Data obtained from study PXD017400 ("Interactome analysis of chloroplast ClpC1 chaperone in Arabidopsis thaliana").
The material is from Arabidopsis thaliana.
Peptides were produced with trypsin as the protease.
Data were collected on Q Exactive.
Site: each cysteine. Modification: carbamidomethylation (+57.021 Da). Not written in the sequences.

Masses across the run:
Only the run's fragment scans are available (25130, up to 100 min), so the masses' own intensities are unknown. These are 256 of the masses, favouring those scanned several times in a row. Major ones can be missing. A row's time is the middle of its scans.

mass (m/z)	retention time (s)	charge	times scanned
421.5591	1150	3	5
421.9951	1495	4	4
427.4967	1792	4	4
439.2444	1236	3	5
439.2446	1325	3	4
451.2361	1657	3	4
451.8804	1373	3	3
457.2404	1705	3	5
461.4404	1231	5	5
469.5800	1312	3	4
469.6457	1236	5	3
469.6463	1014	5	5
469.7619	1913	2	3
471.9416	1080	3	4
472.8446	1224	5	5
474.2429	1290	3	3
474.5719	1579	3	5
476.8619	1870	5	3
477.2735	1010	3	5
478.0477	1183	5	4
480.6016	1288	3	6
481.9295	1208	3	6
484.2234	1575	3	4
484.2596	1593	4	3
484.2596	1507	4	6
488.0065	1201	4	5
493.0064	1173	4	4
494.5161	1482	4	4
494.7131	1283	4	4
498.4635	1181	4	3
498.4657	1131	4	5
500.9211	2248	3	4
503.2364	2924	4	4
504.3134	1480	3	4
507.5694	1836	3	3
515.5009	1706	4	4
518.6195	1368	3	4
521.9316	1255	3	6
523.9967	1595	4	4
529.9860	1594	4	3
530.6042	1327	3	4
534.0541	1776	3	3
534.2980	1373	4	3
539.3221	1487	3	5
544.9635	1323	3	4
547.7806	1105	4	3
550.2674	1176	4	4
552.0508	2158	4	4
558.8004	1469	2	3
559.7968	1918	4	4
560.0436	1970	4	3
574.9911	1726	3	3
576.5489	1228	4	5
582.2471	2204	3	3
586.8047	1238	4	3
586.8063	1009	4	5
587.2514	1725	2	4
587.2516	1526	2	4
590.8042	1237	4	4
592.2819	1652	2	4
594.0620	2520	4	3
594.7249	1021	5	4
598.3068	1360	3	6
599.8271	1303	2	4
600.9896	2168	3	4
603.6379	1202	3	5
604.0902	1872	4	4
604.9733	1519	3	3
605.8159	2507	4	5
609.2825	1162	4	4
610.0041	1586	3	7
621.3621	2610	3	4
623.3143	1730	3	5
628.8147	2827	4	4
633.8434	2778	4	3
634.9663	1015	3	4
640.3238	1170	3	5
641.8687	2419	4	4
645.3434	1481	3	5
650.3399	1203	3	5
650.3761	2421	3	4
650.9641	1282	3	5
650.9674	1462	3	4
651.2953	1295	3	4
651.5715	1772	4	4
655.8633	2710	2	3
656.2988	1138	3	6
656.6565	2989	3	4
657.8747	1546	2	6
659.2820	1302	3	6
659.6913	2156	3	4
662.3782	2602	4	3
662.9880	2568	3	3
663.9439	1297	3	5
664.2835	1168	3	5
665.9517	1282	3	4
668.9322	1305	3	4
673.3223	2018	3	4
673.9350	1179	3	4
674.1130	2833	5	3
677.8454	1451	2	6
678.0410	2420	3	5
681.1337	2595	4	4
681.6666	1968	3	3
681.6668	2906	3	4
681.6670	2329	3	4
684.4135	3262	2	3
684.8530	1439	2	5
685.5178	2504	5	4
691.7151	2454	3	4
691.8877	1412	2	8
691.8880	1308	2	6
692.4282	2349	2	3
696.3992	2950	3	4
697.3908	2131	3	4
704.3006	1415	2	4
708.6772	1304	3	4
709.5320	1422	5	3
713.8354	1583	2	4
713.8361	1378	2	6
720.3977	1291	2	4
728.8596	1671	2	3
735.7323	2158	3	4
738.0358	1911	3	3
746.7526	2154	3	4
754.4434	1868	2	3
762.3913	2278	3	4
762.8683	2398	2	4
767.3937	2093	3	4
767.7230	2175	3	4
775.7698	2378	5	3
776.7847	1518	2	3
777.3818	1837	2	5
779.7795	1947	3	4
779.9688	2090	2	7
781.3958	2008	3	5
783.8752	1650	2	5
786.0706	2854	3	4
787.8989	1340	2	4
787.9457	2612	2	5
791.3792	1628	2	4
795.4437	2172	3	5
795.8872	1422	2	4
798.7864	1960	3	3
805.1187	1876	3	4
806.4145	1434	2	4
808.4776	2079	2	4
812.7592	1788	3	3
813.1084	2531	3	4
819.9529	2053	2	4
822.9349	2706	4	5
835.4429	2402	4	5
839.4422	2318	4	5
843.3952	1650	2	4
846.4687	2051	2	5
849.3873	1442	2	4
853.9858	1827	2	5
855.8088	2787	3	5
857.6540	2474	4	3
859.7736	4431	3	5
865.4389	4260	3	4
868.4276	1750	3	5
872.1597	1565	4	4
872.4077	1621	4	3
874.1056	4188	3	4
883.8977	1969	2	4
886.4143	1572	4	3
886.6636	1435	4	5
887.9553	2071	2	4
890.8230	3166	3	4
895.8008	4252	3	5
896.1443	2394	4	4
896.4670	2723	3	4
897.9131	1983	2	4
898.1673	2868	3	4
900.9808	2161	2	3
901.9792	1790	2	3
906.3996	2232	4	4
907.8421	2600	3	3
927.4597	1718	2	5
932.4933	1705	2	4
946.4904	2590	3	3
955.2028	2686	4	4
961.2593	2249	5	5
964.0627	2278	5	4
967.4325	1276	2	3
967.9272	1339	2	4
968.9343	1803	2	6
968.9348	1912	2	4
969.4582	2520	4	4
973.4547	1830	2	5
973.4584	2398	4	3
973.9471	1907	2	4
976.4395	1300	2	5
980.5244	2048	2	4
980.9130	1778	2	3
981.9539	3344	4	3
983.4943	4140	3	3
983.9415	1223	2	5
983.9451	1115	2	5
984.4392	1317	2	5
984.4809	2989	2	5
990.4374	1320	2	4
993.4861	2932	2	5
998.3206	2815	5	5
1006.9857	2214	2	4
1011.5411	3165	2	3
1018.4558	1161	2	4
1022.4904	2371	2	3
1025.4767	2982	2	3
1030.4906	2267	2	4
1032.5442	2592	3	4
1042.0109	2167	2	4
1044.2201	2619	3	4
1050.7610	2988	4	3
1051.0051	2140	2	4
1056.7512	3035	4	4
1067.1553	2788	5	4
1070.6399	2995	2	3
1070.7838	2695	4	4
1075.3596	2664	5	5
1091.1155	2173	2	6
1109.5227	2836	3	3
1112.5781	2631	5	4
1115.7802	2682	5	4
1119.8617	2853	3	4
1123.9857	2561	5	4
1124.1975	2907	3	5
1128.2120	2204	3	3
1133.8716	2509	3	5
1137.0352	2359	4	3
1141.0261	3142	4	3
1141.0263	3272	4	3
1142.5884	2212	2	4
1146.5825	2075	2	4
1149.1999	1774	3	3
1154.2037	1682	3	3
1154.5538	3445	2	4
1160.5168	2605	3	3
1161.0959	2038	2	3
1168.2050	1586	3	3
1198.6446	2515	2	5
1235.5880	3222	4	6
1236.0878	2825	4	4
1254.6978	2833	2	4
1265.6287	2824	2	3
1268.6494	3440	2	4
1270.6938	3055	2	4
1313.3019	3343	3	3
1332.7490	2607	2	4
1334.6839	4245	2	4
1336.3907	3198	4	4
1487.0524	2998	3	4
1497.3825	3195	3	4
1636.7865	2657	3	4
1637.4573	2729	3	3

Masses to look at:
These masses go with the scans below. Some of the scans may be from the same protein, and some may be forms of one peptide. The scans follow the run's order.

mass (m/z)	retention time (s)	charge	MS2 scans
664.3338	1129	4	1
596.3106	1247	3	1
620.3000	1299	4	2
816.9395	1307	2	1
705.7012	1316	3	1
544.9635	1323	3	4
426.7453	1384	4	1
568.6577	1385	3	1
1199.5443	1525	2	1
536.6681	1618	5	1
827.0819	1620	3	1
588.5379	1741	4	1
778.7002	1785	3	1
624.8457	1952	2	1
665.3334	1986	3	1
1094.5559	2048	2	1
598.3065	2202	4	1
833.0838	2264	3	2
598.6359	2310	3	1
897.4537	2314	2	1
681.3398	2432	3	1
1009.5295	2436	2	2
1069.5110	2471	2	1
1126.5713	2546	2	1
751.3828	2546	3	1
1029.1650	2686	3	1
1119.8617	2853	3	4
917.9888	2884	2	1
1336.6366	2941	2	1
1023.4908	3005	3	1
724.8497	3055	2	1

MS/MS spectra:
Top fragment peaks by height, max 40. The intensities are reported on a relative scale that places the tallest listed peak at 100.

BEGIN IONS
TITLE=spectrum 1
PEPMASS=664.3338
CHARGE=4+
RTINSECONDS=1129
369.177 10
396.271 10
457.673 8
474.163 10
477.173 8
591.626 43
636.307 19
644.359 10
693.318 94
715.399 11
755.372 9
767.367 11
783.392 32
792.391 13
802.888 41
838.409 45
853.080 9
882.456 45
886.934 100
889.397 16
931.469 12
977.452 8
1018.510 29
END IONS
Sequence: VEEEKPAVPAAEEEKSSEAAPVETK [90%]
Source protein: Patellin-1 (PATL1, Q56WK6)
Ions assigned: 369.177: int(PAAE), 591.626: y17+++, 644.359: y6+, 715.399: y7+, 767.367: y14++, 783.392: b7+, 802.888: y15++, 838.409: y16++, 882.456: b8+, 886.934: y17++, 931.469: y9+, 1018.510: y10+

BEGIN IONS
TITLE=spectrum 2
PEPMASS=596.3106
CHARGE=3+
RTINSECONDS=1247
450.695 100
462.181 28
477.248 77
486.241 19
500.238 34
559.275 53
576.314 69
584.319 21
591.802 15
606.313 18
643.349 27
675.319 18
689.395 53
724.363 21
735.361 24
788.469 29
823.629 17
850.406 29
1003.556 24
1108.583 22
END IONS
Sequence: MDKSSVHDVVLVGGSTR [90%]
Source protein: Heat shock 70 kDa protein 4 (HSP70-4, Q9LHA8)
Ions assigned: 450.695: b8++, 477.248: y5+, 500.238: b9++, 559.275: y6-NH3+, 576.314: y6+, 606.313: b11++, 689.395: y7+, 788.469: y8+

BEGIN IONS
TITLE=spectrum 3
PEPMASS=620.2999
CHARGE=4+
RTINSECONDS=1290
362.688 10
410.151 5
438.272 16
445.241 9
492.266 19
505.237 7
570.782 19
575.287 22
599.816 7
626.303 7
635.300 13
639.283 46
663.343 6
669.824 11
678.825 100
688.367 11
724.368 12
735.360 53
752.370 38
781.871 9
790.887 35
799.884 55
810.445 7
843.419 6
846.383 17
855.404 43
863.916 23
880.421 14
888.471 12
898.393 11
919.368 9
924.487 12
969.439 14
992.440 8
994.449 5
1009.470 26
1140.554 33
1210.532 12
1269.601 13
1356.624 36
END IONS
Sequence: KTFDM[Oxidation]IQEISESENKEDYKK [99%]
Source protein: Heat shock protein 90-5, chloroplastic (HSP90-5, Q9SIF2)
Ions assigned: 438.272: y3+, 505.237: b8++, 570.782: y9++, 575.287: b5-CH4SO+, 626.303: y10-H2O++, 635.300: y10++, 639.283: b5+, 669.824: b11++, 678.825: y11++, 688.367: b6-CH4SO+, 724.368: a6+, 735.360: y12++, 752.370: b6+, 790.887: y13-H2O++, 799.884: y13++, 810.445: y6+, 855.404: y14-NH3++, 863.916: y14++, 880.421: b7+, 924.487: y7+, 992.440: b8-NH3+, 1009.470: b8+, 1140.554: y9+, 1269.601: y10+, 1356.624: y11+

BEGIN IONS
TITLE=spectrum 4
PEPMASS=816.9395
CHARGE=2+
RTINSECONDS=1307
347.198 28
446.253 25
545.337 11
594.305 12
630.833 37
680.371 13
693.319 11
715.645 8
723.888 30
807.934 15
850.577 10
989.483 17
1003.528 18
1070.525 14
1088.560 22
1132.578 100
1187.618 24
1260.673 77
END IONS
Sequence: SVSVKEEETVVVAEK [99%]
Source protein: Patellin-1 (PATL1, Q56WK6)
Ions assigned: 347.198: y3+, 446.253: y4+, 545.337: y5+, 594.305: b11++, 630.833: y11++, 680.371: y12++, 723.888: y13++, 807.934: parent-H2O++, 989.483: b9+, 1003.528: y9+, 1070.525: b10-H2O+, 1088.560: b10+, 1132.578: y10+, 1187.618: b11+, 1260.673: y11+

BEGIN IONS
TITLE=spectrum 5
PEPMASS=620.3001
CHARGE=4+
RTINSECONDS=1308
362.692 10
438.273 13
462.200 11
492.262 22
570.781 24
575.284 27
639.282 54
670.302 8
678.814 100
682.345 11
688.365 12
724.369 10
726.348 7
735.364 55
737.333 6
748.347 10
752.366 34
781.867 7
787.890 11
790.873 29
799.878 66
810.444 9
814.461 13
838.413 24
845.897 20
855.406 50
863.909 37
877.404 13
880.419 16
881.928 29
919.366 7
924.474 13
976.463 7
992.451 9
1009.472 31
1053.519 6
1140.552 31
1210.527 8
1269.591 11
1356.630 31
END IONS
The same precursor as scan 3 and at about the same time. Shared peaks include that scan's y9+, y9++, y10+, y11+, y11++, y12++, y13++ and y14++.
Sequence: KTFDM[Oxidation]IQEISESENKEDYKK [99%]
Source protein: Heat shock protein 90-5, chloroplastic (HSP90-5, Q9SIF2)
Ions assigned: 438.273: y3+, 570.781: y9++, 575.284: b5-CH4SO+, 639.282: b5+, 670.302: y11-NH3++, 678.814: y11++, 682.345: y5+, 688.365: b6-CH4SO+, 724.369: a6+, 726.348: y12-H2O++, 735.364: y12++, 752.366: b6+, 790.873: y13-H2O++, 799.878: y13++, 810.444: y6+, 855.406: y14-NH3++, 863.909: y14++, 880.419: b7+, 924.474: y7+, 992.451: b8-NH3+, 1009.472: b8+, 1053.519: y8+, 1140.552: y9+, 1269.591: y10+, 1356.630: y11+

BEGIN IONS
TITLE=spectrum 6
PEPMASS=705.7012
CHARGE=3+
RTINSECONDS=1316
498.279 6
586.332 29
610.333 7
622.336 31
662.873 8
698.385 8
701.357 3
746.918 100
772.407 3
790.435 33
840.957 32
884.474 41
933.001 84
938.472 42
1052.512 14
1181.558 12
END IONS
Sequence: SYPSTSPASSSAVTGPPRPIR [90%]
Source protein: Guanylate-binding family protein (GBPL3, F4KG14)
Ions assigned: 622.336: y19+++, 662.873: y13++, 698.385: y14++, 746.918: y15++, 790.435: y16++, 840.957: y17++, 884.474: y18++, 933.001: y19++

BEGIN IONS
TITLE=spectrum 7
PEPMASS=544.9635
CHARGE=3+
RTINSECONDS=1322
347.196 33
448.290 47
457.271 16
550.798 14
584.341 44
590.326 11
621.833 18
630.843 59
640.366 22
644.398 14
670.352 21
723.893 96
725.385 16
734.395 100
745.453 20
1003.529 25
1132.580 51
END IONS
Same neutral mass as scan 4, at another charge and at about the same time. Shared peaks include scan 4's y3+, y9+, y10+, y11++ and y13++.
Sequence: SVSVKEEETVVVAEK [99%]
Source protein: Patellin-1 (PATL1, Q56WK6)
Ions assigned: 347.196: y3+, 621.833: y11-H2O++, 630.843: y11++, 644.398: y6+, 723.893: y13++, 745.453: y7+, 1003.529: y9+, 1132.580: y10+

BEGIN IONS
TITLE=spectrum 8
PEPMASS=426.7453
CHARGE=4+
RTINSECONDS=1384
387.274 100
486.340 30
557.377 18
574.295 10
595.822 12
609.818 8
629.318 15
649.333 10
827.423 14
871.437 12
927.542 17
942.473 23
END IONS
Sequence: LYKEDKPLCAVVIR [90%]
Source protein: Methionine--tRNA ligase, cytoplasmic (At4g13780, Q9SVN5)
Ions assigned: 387.274: y3+, 486.340: y4+, 557.377: y5+, 574.295: b9++, 609.818: b10++, 927.542: y8+

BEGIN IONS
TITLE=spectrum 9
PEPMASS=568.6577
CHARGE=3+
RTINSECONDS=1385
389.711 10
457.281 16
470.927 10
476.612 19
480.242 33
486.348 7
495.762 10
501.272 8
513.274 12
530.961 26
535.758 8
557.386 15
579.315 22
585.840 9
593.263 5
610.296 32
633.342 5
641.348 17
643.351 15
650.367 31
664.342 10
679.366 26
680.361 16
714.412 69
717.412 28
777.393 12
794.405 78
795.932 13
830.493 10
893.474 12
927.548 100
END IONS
Same neutral mass as scan 8, in a different charge state and at about the same time. The peaks in common include scan 8's y4+, y5+ and y8+.
Sequence: LYKEDKPLCAVVIR [99%]
Source protein: Methionine--tRNA ligase, cytoplasmic (At4g13780, Q9SVN5)
Ions assigned: 476.612: y12+++, 486.348: y4+, 501.272: int(KEDK), 530.961: y13+++, 557.386: y5+, 585.840: y10++, 641.348: y11-H2O++, 650.367: y11++, 714.412: y12++, 717.412: y6+, 795.932: y13++, 830.493: y7+, 927.548: y8+

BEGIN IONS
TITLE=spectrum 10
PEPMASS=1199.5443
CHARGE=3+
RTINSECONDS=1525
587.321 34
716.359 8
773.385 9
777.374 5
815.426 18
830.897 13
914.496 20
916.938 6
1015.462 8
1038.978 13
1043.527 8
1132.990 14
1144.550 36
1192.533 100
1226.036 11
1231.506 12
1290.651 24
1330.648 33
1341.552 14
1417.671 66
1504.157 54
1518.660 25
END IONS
Sequence: WGRVEEEEESSTVNEGDDKSGETEVVEPSEVR with an M+3 precursor [90%]
Source protein: Heat shock protein 90-5, chloroplastic (HSP90-5, Q9SIF2)
Ions assigned: 587.321: y5+, 716.359: y6+, 773.385: y14++, 815.426: y7+, 830.897: y15++, 914.496: y8+, 916.938: y17++, 1015.462: b8+, 1043.527: y9+, 1192.533: parent-H2O+++, 1231.506: b10+, 1330.648: y12+, 1417.671: y13+, 1504.157: b27++, 1518.660: b13+

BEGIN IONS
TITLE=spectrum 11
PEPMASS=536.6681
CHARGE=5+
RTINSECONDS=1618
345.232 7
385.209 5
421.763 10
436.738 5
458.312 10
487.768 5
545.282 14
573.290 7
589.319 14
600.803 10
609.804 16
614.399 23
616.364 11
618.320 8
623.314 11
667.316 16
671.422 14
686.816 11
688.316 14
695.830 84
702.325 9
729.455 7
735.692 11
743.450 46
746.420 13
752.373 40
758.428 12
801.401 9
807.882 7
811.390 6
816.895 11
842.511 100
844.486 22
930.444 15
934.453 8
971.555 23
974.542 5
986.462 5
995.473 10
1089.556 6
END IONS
Sequence: FVDISKEDLELGDEDEVKDREAK [99%]
Source protein: Heat shock protein 90-5, chloroplastic (HSP90-5, Q9SIF2)
Ions assigned: 487.768: y8++, 545.282: y9++, 600.803: y10-H2O++, 609.804: y10++, 618.320: y5+, 667.316: y11++, 686.816: y12-H2O++, 695.830: y12++, 735.692: y19+++, 746.420: y6+, 752.373: y13++, 807.882: y14-H2O++, 816.895: y14++, 934.453: b8+, 974.542: y8+, 986.462: y17-H2O++, 995.473: y17++, 1089.556: y9+

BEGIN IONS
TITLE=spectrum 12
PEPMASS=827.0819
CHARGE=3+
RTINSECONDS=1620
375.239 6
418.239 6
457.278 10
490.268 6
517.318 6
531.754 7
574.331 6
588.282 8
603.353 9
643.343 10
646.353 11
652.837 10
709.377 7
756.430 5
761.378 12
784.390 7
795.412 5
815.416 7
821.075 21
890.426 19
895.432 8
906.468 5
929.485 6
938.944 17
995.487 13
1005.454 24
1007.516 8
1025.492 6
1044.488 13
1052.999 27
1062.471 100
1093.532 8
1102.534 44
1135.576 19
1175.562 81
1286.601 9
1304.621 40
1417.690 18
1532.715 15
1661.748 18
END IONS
Sequence: KFVDISKEDLELGDEDEVKDR [99%]
Source protein: Heat shock protein 90-5, chloroplastic (HSP90-5, Q9SIF2)
Ions assigned: 375.239: b3+, 418.239: y3+, 490.268: b4+, 517.318: y4+, 588.282: y10++, 603.353: b5+, 646.353: y5+, 652.837: b11++, 709.377: b12++, 761.378: y6+, 795.412: b14++, 821.075: parent-H2O+++, 890.426: y7+, 895.432: y15++, 938.944: y16++, 995.487: y17++, 1005.454: y8+, 1044.488: y18-NH3++, 1052.999: y18++, 1062.471: y9+, 1093.532: y19-H2O++, 1102.534: y19++, 1175.562: y10+, 1286.601: y11-H2O+, 1304.621: y11+, 1417.690: y12+, 1532.715: y13+, 1661.748: y14+

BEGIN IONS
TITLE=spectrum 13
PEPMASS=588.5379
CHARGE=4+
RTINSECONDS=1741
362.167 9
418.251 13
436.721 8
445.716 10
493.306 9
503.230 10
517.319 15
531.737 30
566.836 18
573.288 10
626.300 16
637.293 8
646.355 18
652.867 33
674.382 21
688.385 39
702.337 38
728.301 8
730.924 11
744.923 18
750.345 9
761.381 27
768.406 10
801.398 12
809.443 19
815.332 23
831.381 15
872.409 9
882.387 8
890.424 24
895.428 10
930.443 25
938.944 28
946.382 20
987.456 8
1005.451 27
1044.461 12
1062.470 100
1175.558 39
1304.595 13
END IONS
Against scan 12, this peptide measures about 128.10 Da lighter. The peaks in common include scan 12's y6+, y7+, y8+, y9+, y10+, y11+, y15++ and y16++.
Sequence: FVDISKEDLELGDEDEVKDR [99%]
Source protein: Heat shock protein 90-5, chloroplastic (HSP90-5, Q9SIF2)
Ions assigned: 445.716: y7++, 503.230: y8++, 531.737: y9++, 626.300: y16+++, 646.355: y5+, 702.337: y18+++, 761.381: y6+, 831.381: y14++, 872.409: y7-H2O+, 890.424: y7+, 895.428: y15++, 938.944: y16++, 1005.451: y8+, 1044.461: y9-H2O+, 1062.470: y9+, 1175.558: y10+, 1304.595: y11+

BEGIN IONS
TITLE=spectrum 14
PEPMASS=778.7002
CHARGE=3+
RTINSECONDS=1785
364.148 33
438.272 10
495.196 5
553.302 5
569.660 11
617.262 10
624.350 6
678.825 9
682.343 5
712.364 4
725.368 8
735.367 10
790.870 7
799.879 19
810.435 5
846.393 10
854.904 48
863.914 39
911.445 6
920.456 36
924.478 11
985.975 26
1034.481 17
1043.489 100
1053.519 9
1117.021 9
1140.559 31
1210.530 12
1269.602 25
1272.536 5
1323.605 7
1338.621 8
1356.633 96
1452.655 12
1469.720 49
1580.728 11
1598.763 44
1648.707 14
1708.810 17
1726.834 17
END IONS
Against scan 3, this peptide measures about 144.09 Da lighter. Shared peaks include that scan's y7+, y9+, y10+, y11+, y11++, y12++, y13++ and y14++. Shifted by that mass: that scan's b5+ to 495.196 (b4+ here).
Sequence: TFDMIQEISESENKEDYKK [99%]
Source protein: Heat shock protein 90-5, chloroplastic (HSP90-5, Q9SIF2)
Ions assigned: 364.148: b3+, 438.272: y3+, 495.196: b4+, 553.302: y4+, 678.825: y11++, 682.343: y5+, 735.367: y12++, 790.870: y13-H2O++, 799.879: y13++, 810.435: y6+, 854.904: y14-H2O++, 863.914: y14++, 911.445: y15-H2O++, 920.456: y15++, 924.478: y7+, 985.975: y16++, 1034.481: y17-H2O++, 1043.489: y17++, 1053.519: y8+, 1117.021: y18++, 1140.559: y9+, 1269.602: y10+, 1338.621: y11-H2O+, 1356.633: y11+, 1469.720: y12+, 1580.728: y13-H2O+, 1598.763: y13+, 1708.810: y14-H2O+, 1726.834: y14+

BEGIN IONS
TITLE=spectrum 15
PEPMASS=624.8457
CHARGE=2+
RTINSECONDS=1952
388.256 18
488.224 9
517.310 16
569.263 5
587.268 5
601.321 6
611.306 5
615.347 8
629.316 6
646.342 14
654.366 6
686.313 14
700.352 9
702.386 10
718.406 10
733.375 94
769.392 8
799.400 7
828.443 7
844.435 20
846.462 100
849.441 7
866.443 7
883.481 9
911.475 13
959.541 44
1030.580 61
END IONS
Sequence: AFALLSEEGIAK [99%]
Source protein: Alanine--tRNA ligase (ALATS, P36428)
Ions assigned: 388.256: y4+, 629.316: y6-NH3+, 646.342: y6+, 733.375: y7+, 828.443: y8-H2O+, 846.462: y8+, 959.541: y9+, 1030.580: y10+

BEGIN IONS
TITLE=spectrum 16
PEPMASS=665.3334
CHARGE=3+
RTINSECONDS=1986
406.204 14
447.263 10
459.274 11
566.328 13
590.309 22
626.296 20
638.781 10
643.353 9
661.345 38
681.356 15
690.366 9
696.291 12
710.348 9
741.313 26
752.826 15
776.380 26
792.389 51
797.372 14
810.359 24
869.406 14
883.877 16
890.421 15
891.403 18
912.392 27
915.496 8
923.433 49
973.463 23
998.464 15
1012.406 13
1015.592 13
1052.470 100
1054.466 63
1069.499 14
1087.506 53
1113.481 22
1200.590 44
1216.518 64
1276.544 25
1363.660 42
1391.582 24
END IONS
Sequence: TISVTEYLNYEDGKFSK [99%]
Source protein: Methionine--tRNA ligase, cytoplasmic (At4g13780, Q9SVN5)
Ions assigned: 566.328: y5+, 681.356: y6+, 776.380: b7-H2O+, 792.389: y7-H2O+, 797.372: y13++, 890.421: y15++, 973.463: y8+, 1069.499: y9-H2O+, 1087.506: y9+, 1200.590: y10+, 1363.660: y11+

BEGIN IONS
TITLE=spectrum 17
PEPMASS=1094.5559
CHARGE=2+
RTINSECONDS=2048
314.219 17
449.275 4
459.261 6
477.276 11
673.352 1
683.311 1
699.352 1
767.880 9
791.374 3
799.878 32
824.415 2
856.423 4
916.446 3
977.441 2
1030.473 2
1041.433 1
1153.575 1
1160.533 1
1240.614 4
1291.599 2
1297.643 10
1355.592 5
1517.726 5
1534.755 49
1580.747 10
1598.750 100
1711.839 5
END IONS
Sequence: SILYIPGM[Oxidation]GPLNNEDVTNPK [90%]
Source protein: Heat shock protein 90-5, chloroplastic (HSP90-5, Q9SIF2)
Ions assigned: 449.275: a4+, 459.261: y4+, 477.276: b4+, 673.352: y6+, 767.880: y15-CH4SO++, 791.374: y15-NH3++, 799.878: y15++, 856.423: y16++, 916.446: y8+, 1030.473: y9+, 1240.614: y11+, 1297.643: y12+, 1534.755: y15-CH4SO+, 1580.747: y15-H2O+, 1598.750: y15+, 1711.839: y16+

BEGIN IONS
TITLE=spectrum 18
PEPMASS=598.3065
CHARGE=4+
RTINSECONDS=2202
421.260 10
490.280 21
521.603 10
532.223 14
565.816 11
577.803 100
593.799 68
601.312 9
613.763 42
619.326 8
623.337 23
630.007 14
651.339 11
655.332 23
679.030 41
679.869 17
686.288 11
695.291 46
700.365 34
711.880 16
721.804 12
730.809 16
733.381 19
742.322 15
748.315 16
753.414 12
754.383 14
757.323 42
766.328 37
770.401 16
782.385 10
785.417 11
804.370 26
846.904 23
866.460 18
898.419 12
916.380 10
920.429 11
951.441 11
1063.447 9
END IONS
Sequence: not identified

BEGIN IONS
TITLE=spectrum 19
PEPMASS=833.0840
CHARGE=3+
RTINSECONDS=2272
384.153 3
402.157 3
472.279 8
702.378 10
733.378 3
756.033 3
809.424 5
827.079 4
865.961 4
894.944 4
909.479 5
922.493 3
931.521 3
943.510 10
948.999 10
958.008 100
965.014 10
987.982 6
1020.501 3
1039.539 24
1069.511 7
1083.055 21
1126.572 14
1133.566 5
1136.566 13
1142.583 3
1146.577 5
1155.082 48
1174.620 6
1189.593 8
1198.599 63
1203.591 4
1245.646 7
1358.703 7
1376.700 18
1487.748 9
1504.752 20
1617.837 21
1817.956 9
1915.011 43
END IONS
Sequence: TEKYWDWELANETKPLWMR with an M+1 precursor [90%]
Source protein: Heat shock protein 90-5, chloroplastic (HSP90-5, Q9SIF2)
Ions assigned: 702.378: y5+, 894.944: y14++, 931.521: y7+, 987.982: y15++, 1069.511: y16++, 1133.566: y17++, 1174.620: y9+, 1245.646: y10+

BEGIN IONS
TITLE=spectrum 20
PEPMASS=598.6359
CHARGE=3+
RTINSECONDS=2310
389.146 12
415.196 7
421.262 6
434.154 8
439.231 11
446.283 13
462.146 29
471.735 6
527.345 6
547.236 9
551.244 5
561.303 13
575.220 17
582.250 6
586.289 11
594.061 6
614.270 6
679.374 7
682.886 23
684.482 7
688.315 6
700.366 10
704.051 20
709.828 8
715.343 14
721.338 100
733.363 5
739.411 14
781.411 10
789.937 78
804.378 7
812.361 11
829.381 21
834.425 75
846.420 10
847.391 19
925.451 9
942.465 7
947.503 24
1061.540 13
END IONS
Sequence: EAKQEFNLLCDWIK [99%]
Source protein: Heat shock protein 90-5, chloroplastic (HSP90-5, Q9SIF2)
Ions assigned: 415.196: b7-H2O++, 439.231: b4-H2O+, 446.283: y3+, 462.146: int(CDW), 471.735: b8-H2O++, 561.303: y4+, 586.289: b5+, 715.343: b6-H2O+, 721.338: y5+, 733.363: b6+, 829.381: b7-H2O+, 834.425: y6+, 847.391: b7+, 942.465: b8-H2O+, 947.503: y7+, 1061.540: y8+

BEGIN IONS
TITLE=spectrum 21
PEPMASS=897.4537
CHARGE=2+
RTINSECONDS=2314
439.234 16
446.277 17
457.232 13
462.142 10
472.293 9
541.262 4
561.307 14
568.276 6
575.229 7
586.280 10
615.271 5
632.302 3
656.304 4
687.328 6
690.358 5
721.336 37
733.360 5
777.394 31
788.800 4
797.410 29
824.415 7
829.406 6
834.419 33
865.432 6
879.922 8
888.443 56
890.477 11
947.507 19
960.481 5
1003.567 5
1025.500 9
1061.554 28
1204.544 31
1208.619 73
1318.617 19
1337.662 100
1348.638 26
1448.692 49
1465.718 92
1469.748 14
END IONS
The same neutral mass as scan 20, in a different charge state and at about the same time. Recurring here: that scan's b5+, b6+, y3+, y4+, y5+, y6+, y7+ and y8+.
Sequence: EAKQEFNLLCDWIK [99%]
Source protein: Heat shock protein 90-5, chloroplastic (HSP90-5, Q9SIF2)
Ions assigned: 439.234: b4-H2O+, 446.277: y3+, 462.142: int(CDW), 561.307: y4+, 568.276: b5-H2O+, 575.229: int(LCDW), 586.280: b5+, 721.336: y5+, 733.360: b6+, 797.410: y12++, 824.415: y13-NH3++, 834.419: y6+, 888.443: parent-H2O++, 947.507: y7+, 960.481: b8+, 1061.554: y8+, 1208.619: y9+, 1337.662: y10+, 1348.638: b11+, 1448.692: y11-NH3+, 1465.718: y11+

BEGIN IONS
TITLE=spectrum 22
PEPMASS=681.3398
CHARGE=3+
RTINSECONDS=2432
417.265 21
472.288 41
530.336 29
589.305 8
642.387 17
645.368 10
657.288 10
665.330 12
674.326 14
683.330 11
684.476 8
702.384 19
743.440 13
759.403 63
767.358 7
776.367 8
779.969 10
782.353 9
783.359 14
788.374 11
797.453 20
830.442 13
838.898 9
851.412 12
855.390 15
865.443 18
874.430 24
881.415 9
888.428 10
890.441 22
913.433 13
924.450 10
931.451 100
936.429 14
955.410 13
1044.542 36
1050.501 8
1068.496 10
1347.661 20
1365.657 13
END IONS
Sequence: FLSVTEPSLLGDGGDLEIR with an aluminium ion in place of three protons (+23.958 Da); the site is not settled [40%]
Source protein: Heat shock protein 90-5, chloroplastic (HSP90-5, Q9SIF2), if the peptide is right
Ions assigned: 530.336: y4+, 645.368: y5+, 674.326: y13-H2O++, 683.330: y13++, 702.384: y6+, 759.403: y7+, 838.898: y16-H2O++, 955.410: y9+, 1068.496: y10+, 1347.661: y13-H2O+, 1365.657: y13+

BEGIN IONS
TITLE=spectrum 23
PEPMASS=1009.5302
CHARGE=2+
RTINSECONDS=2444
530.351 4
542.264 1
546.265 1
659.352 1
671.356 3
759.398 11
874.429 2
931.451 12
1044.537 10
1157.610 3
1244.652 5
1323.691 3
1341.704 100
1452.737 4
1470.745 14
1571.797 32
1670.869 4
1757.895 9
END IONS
Sequence: FLSVTEPSLLGDGGDLEIR [99%]
Source protein: Heat shock protein 90-5, chloroplastic (HSP90-5, Q9SIF2)
Ions assigned: 671.356: y13++, 759.398: y7+, 874.429: y8+, 931.451: y9+, 1044.537: y10+, 1157.610: y11+, 1244.652: y12+, 1323.691: y13-H2O+, 1341.704: y13+, 1452.737: y14-H2O+, 1470.745: y14+, 1571.797: y15+, 1670.869: y16+, 1757.895: y17+

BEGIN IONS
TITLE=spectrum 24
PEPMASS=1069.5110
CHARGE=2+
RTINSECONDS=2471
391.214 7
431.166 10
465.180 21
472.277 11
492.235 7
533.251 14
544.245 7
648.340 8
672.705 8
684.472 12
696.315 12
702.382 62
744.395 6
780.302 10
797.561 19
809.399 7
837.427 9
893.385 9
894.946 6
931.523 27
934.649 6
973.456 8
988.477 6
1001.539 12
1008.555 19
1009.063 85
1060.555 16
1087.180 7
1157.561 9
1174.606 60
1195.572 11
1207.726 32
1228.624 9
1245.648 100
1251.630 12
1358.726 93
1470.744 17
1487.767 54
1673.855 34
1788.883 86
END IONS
Sequence: YWDWELANETKPLWMR [99%]
Source protein: Heat shock protein 90-5, chloroplastic (HSP90-5, Q9SIF2)
Ions assigned: 465.180: b3+, 492.235: y3+, 544.245: int(DWEL), 702.382: y5+, 744.395: y12++, 780.302: b5+, 837.427: y13++, 893.385: b6+, 894.946: y14++, 931.523: y7+, 973.456: b15-H2O++, 1060.555: y8+, 1174.606: y9+, 1228.624: y10-NH3+, 1245.648: y10+, 1358.726: y11+, 1470.744: y12-NH3+, 1487.767: y12+, 1673.855: y13+, 1788.883: y14+

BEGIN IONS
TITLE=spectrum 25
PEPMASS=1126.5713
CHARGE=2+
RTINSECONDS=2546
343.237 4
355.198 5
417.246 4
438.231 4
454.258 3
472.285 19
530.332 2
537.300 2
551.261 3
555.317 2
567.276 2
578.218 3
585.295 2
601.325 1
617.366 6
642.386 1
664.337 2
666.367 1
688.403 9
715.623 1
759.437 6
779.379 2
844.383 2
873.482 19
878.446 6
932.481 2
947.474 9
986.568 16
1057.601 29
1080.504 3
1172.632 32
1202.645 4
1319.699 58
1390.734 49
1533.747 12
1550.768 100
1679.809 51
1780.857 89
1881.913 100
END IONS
Sequence: VTAVTTECAFDALNAASLLER [99%]
Source protein: Alanine--tRNA ligase (ALATS, P36428)
Ions assigned: 417.246: y3+, 472.285: b5+, 530.332: y4+, 555.317: b6-H2O+, 617.366: y5+, 688.403: y6+, 759.437: y7+, 844.383: b8-H2O+, 873.482: y8+, 986.568: y9+, 1057.601: y10+, 1080.504: b10+, 1172.632: y11+, 1319.699: y12+, 1390.734: y13+, 1533.747: y14-NH3+, 1550.768: y14+, 1679.809: y15+, 1780.857: y16+, 1881.913: y17+

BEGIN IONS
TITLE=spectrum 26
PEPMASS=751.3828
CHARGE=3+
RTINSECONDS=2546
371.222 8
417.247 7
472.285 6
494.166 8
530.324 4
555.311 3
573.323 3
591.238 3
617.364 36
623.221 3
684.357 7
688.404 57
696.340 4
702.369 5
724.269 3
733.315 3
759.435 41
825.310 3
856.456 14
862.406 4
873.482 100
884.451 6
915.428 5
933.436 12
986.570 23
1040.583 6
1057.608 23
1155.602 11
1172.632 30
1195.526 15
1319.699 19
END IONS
The same neutral mass as scan 25, at another charge and at about the same time. The peaks in common include scan 25's y5+, y6+, y7+, y8+, y9+, y10+, y11+ and y12+.
Sequence: VTAVTTECAFDALNAASLLER [99%]
Source protein: Alanine--tRNA ligase (ALATS, P36428)
Ions assigned: 371.222: b4+, 417.247: y3+, 472.285: b5+, 530.324: y4+, 555.311: b6-H2O+, 573.323: b6+, 617.364: y5+, 684.357: b7-H2O+, 688.404: y6+, 702.369: b7+, 759.435: y7+, 856.456: y8-NH3+, 862.406: b8+, 873.482: y8+, 915.428: b9-H2O+, 933.436: b9+, 986.570: y9+, 1040.583: y10-NH3+, 1057.608: y10+, 1155.602: y11-NH3+, 1172.632: y11+, 1195.526: b11+, 1319.699: y12+

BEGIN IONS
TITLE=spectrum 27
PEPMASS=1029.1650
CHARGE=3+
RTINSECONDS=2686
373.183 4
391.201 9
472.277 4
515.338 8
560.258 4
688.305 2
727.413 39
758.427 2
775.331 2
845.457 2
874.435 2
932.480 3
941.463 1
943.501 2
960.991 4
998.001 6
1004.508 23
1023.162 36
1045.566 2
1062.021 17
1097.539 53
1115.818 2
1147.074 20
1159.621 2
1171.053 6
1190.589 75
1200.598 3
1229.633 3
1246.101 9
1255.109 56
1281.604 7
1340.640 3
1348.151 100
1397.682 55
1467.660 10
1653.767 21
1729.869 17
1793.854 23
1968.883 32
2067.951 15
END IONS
Sequence: QYVWESVADSSSYLIREETDPDNILR [90%]
Source protein: Heat shock protein 90-5, chloroplastic (HSP90-5, Q9SIF2)
Ions assigned: 391.201: b3+, 560.258: b4-NH3+, 688.305: b5-H2O+, 727.413: y6+, 960.991: y16++, 1004.508: y17++, 1023.162: parent-H2O+++, 1062.021: y18++, 1097.539: y19++, 1147.074: y20++, 1190.589: y21++, 1246.101: y22-H2O++, 1255.109: y22++, 1340.640: y11-NH3+, 1348.151: y23++, 1397.682: y24++, 1729.869: y14-NH3+

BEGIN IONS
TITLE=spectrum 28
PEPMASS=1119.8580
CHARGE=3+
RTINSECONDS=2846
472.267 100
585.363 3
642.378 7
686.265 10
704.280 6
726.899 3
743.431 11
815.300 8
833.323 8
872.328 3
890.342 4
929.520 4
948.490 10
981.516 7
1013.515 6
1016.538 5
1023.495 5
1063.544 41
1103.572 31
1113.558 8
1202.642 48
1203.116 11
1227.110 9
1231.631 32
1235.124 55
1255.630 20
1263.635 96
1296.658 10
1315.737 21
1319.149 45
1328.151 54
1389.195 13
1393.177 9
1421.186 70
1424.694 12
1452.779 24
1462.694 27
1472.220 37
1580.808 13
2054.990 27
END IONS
Sequence: unknown

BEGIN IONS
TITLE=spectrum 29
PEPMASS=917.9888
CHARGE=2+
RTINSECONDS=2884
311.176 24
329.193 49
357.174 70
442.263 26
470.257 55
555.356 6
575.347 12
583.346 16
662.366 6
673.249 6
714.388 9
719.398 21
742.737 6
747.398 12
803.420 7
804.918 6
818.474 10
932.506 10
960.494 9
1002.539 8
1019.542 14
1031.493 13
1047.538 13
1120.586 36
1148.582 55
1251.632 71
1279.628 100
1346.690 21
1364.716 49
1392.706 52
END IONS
Sequence: unassigned

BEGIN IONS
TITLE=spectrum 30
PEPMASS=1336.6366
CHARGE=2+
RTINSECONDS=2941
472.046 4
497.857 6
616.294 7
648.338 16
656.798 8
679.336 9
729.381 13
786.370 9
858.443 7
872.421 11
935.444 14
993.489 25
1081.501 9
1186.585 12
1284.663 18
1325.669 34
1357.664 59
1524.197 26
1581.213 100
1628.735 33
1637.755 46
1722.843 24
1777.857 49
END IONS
Sequence: unidentified

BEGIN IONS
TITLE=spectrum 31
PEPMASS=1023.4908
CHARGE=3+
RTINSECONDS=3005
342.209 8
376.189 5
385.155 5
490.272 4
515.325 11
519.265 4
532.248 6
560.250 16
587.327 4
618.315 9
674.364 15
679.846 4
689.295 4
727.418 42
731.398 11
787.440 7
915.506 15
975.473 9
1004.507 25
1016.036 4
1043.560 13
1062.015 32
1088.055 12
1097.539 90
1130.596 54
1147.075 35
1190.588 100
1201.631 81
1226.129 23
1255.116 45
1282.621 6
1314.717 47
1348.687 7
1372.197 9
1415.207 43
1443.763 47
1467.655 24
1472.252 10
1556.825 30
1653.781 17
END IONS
Against scan 27, the neutral mass is about 17.02 Da lighter. Recurring here: scan 27's y6+, y17++, y18++, y19++, y20++, y21++ and y22++.
Sequence: [Gln->pyro-Glu]-QYVWESVADSSSYLIREETDPDNILR [90%]
Source protein: Heat shock protein 90-5, chloroplastic (HSP90-5, Q9SIF2)
Ions assigned: 515.325: y4+, 560.250: b4+, 689.295: b5+, 727.418: y6+, 1004.507: y17++, 1062.015: y18++, 1097.539: y19++, 1147.075: y20++, 1190.588: y21++, 1255.116: y22++

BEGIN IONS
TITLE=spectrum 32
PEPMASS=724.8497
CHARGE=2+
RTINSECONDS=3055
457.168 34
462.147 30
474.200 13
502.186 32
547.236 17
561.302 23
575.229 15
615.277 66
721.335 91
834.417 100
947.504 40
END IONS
Compared with scan 20, this peptide measures about 345.20 Da lighter. Shared peaks include scan 20's y4+, y5+, y6+ and y7+.
Sequence: [Gln->pyro-Glu]-QEFNLLCDWIK [90%]
Source protein: Heat shock protein 90-5, chloroplastic (HSP90-5, Q9SIF2)
Ions assigned: 462.147: int(CDW), 561.302: y4+, 575.229: int(LCDW), 615.277: b5+, 721.335: y5+, 834.417: y6+, 947.504: y7+

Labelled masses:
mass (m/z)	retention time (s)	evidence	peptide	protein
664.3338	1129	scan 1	VEEEKPAVPAAEEEKSSEAAPVETK	PATL1
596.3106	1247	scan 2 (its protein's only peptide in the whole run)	MDKSSVHDVVLVGGSTR	HSP70-4 (rests on one peptide)
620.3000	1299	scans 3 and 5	KTFDM[Oxidation]IQEISESENKEDYKK	HSP90-5
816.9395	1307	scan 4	SVSVKEEETVVVAEK	PATL1
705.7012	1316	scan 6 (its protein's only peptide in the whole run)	SYPSTSPASSSAVTGPPRPIR	GBPL3 (rests on one peptide)
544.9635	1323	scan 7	SVSVKEEETVVVAEK	PATL1
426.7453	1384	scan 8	LYKEDKPLCAVVIR	At4g13780
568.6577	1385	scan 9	LYKEDKPLCAVVIR	At4g13780
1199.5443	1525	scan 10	WGRVEEEEESSTVNEGDDKSGETEVVEPSEVR with an M+3 precursor	HSP90-5
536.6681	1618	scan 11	FVDISKEDLELGDEDEVKDREAK	HSP90-5
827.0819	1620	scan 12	KFVDISKEDLELGDEDEVKDR	HSP90-5
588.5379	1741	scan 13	FVDISKEDLELGDEDEVKDR	HSP90-5
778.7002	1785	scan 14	TFDMIQEISESENKEDYKK	HSP90-5
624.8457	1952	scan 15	AFALLSEEGIAK	ALATS
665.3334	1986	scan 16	TISVTEYLNYEDGKFSK	At4g13780
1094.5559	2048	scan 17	SILYIPGM[Oxidation]GPLNNEDVTNPK	HSP90-5
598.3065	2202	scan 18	unlabelled	-
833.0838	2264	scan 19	TEKYWDWELANETKPLWMR with an M+1 precursor	HSP90-5
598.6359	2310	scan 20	EAKQEFNLLCDWIK	HSP90-5
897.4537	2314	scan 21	EAKQEFNLLCDWIK	HSP90-5
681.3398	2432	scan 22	FLSVTEPSLLGDGGDLEIR plus an aluminium ion in place of three protons (+23.958 Da), site not determined (only a guess)	HSP90-5, if the peptide is right
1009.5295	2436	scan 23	FLSVTEPSLLGDGGDLEIR	HSP90-5
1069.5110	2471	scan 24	YWDWELANETKPLWMR	HSP90-5
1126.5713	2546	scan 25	VTAVTTECAFDALNAASLLER	ALATS
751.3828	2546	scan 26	VTAVTTECAFDALNAASLLER	ALATS
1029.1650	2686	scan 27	QYVWESVADSSSYLIREETDPDNILR	HSP90-5
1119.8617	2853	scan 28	unlabelled	-
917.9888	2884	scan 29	unlabelled	-
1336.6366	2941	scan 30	unlabelled	-
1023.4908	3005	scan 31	[Gln->pyro-Glu]-QYVWESVADSSSYLIREETDPDNILR	HSP90-5
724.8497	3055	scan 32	[Gln->pyro-Glu]-QEFNLLCDWIK	HSP90-5

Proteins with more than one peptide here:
- Scans 1, 4 and 7: 2 peptides of Patellin-1 (PATL1, Q56WK6). These scans cover residues 69-83 and 153-177 of its 573 residues.
- Scans 3, 5, 10, 11, 12, 13, 14, 17, 19, 20, 21, 23, 24, 27, 31 and 32: 13 peptides of Heat shock protein 90-5, chloroplastic (HSP90-5, Q9SIF2). These scans cover residues 120-138, 223-248, 320-338, 378-397, 460-479, 583-617 and 741-772 of its 780 residues. Scan 22 may belong here too.
- Scans 8, 9 and 16: 2 peptides of Methionine--tRNA ligase, cytoplasmic (At4g13780, Q9SVN5). These scans cover residues 335-351 and 489-502 of its 797 residues.
- Scans 15, 25 and 26: 2 peptides of Alanine--tRNA ligase (ALATS, P36428). These scans cover residues 778-789 and 794-814 of its 1003 residues.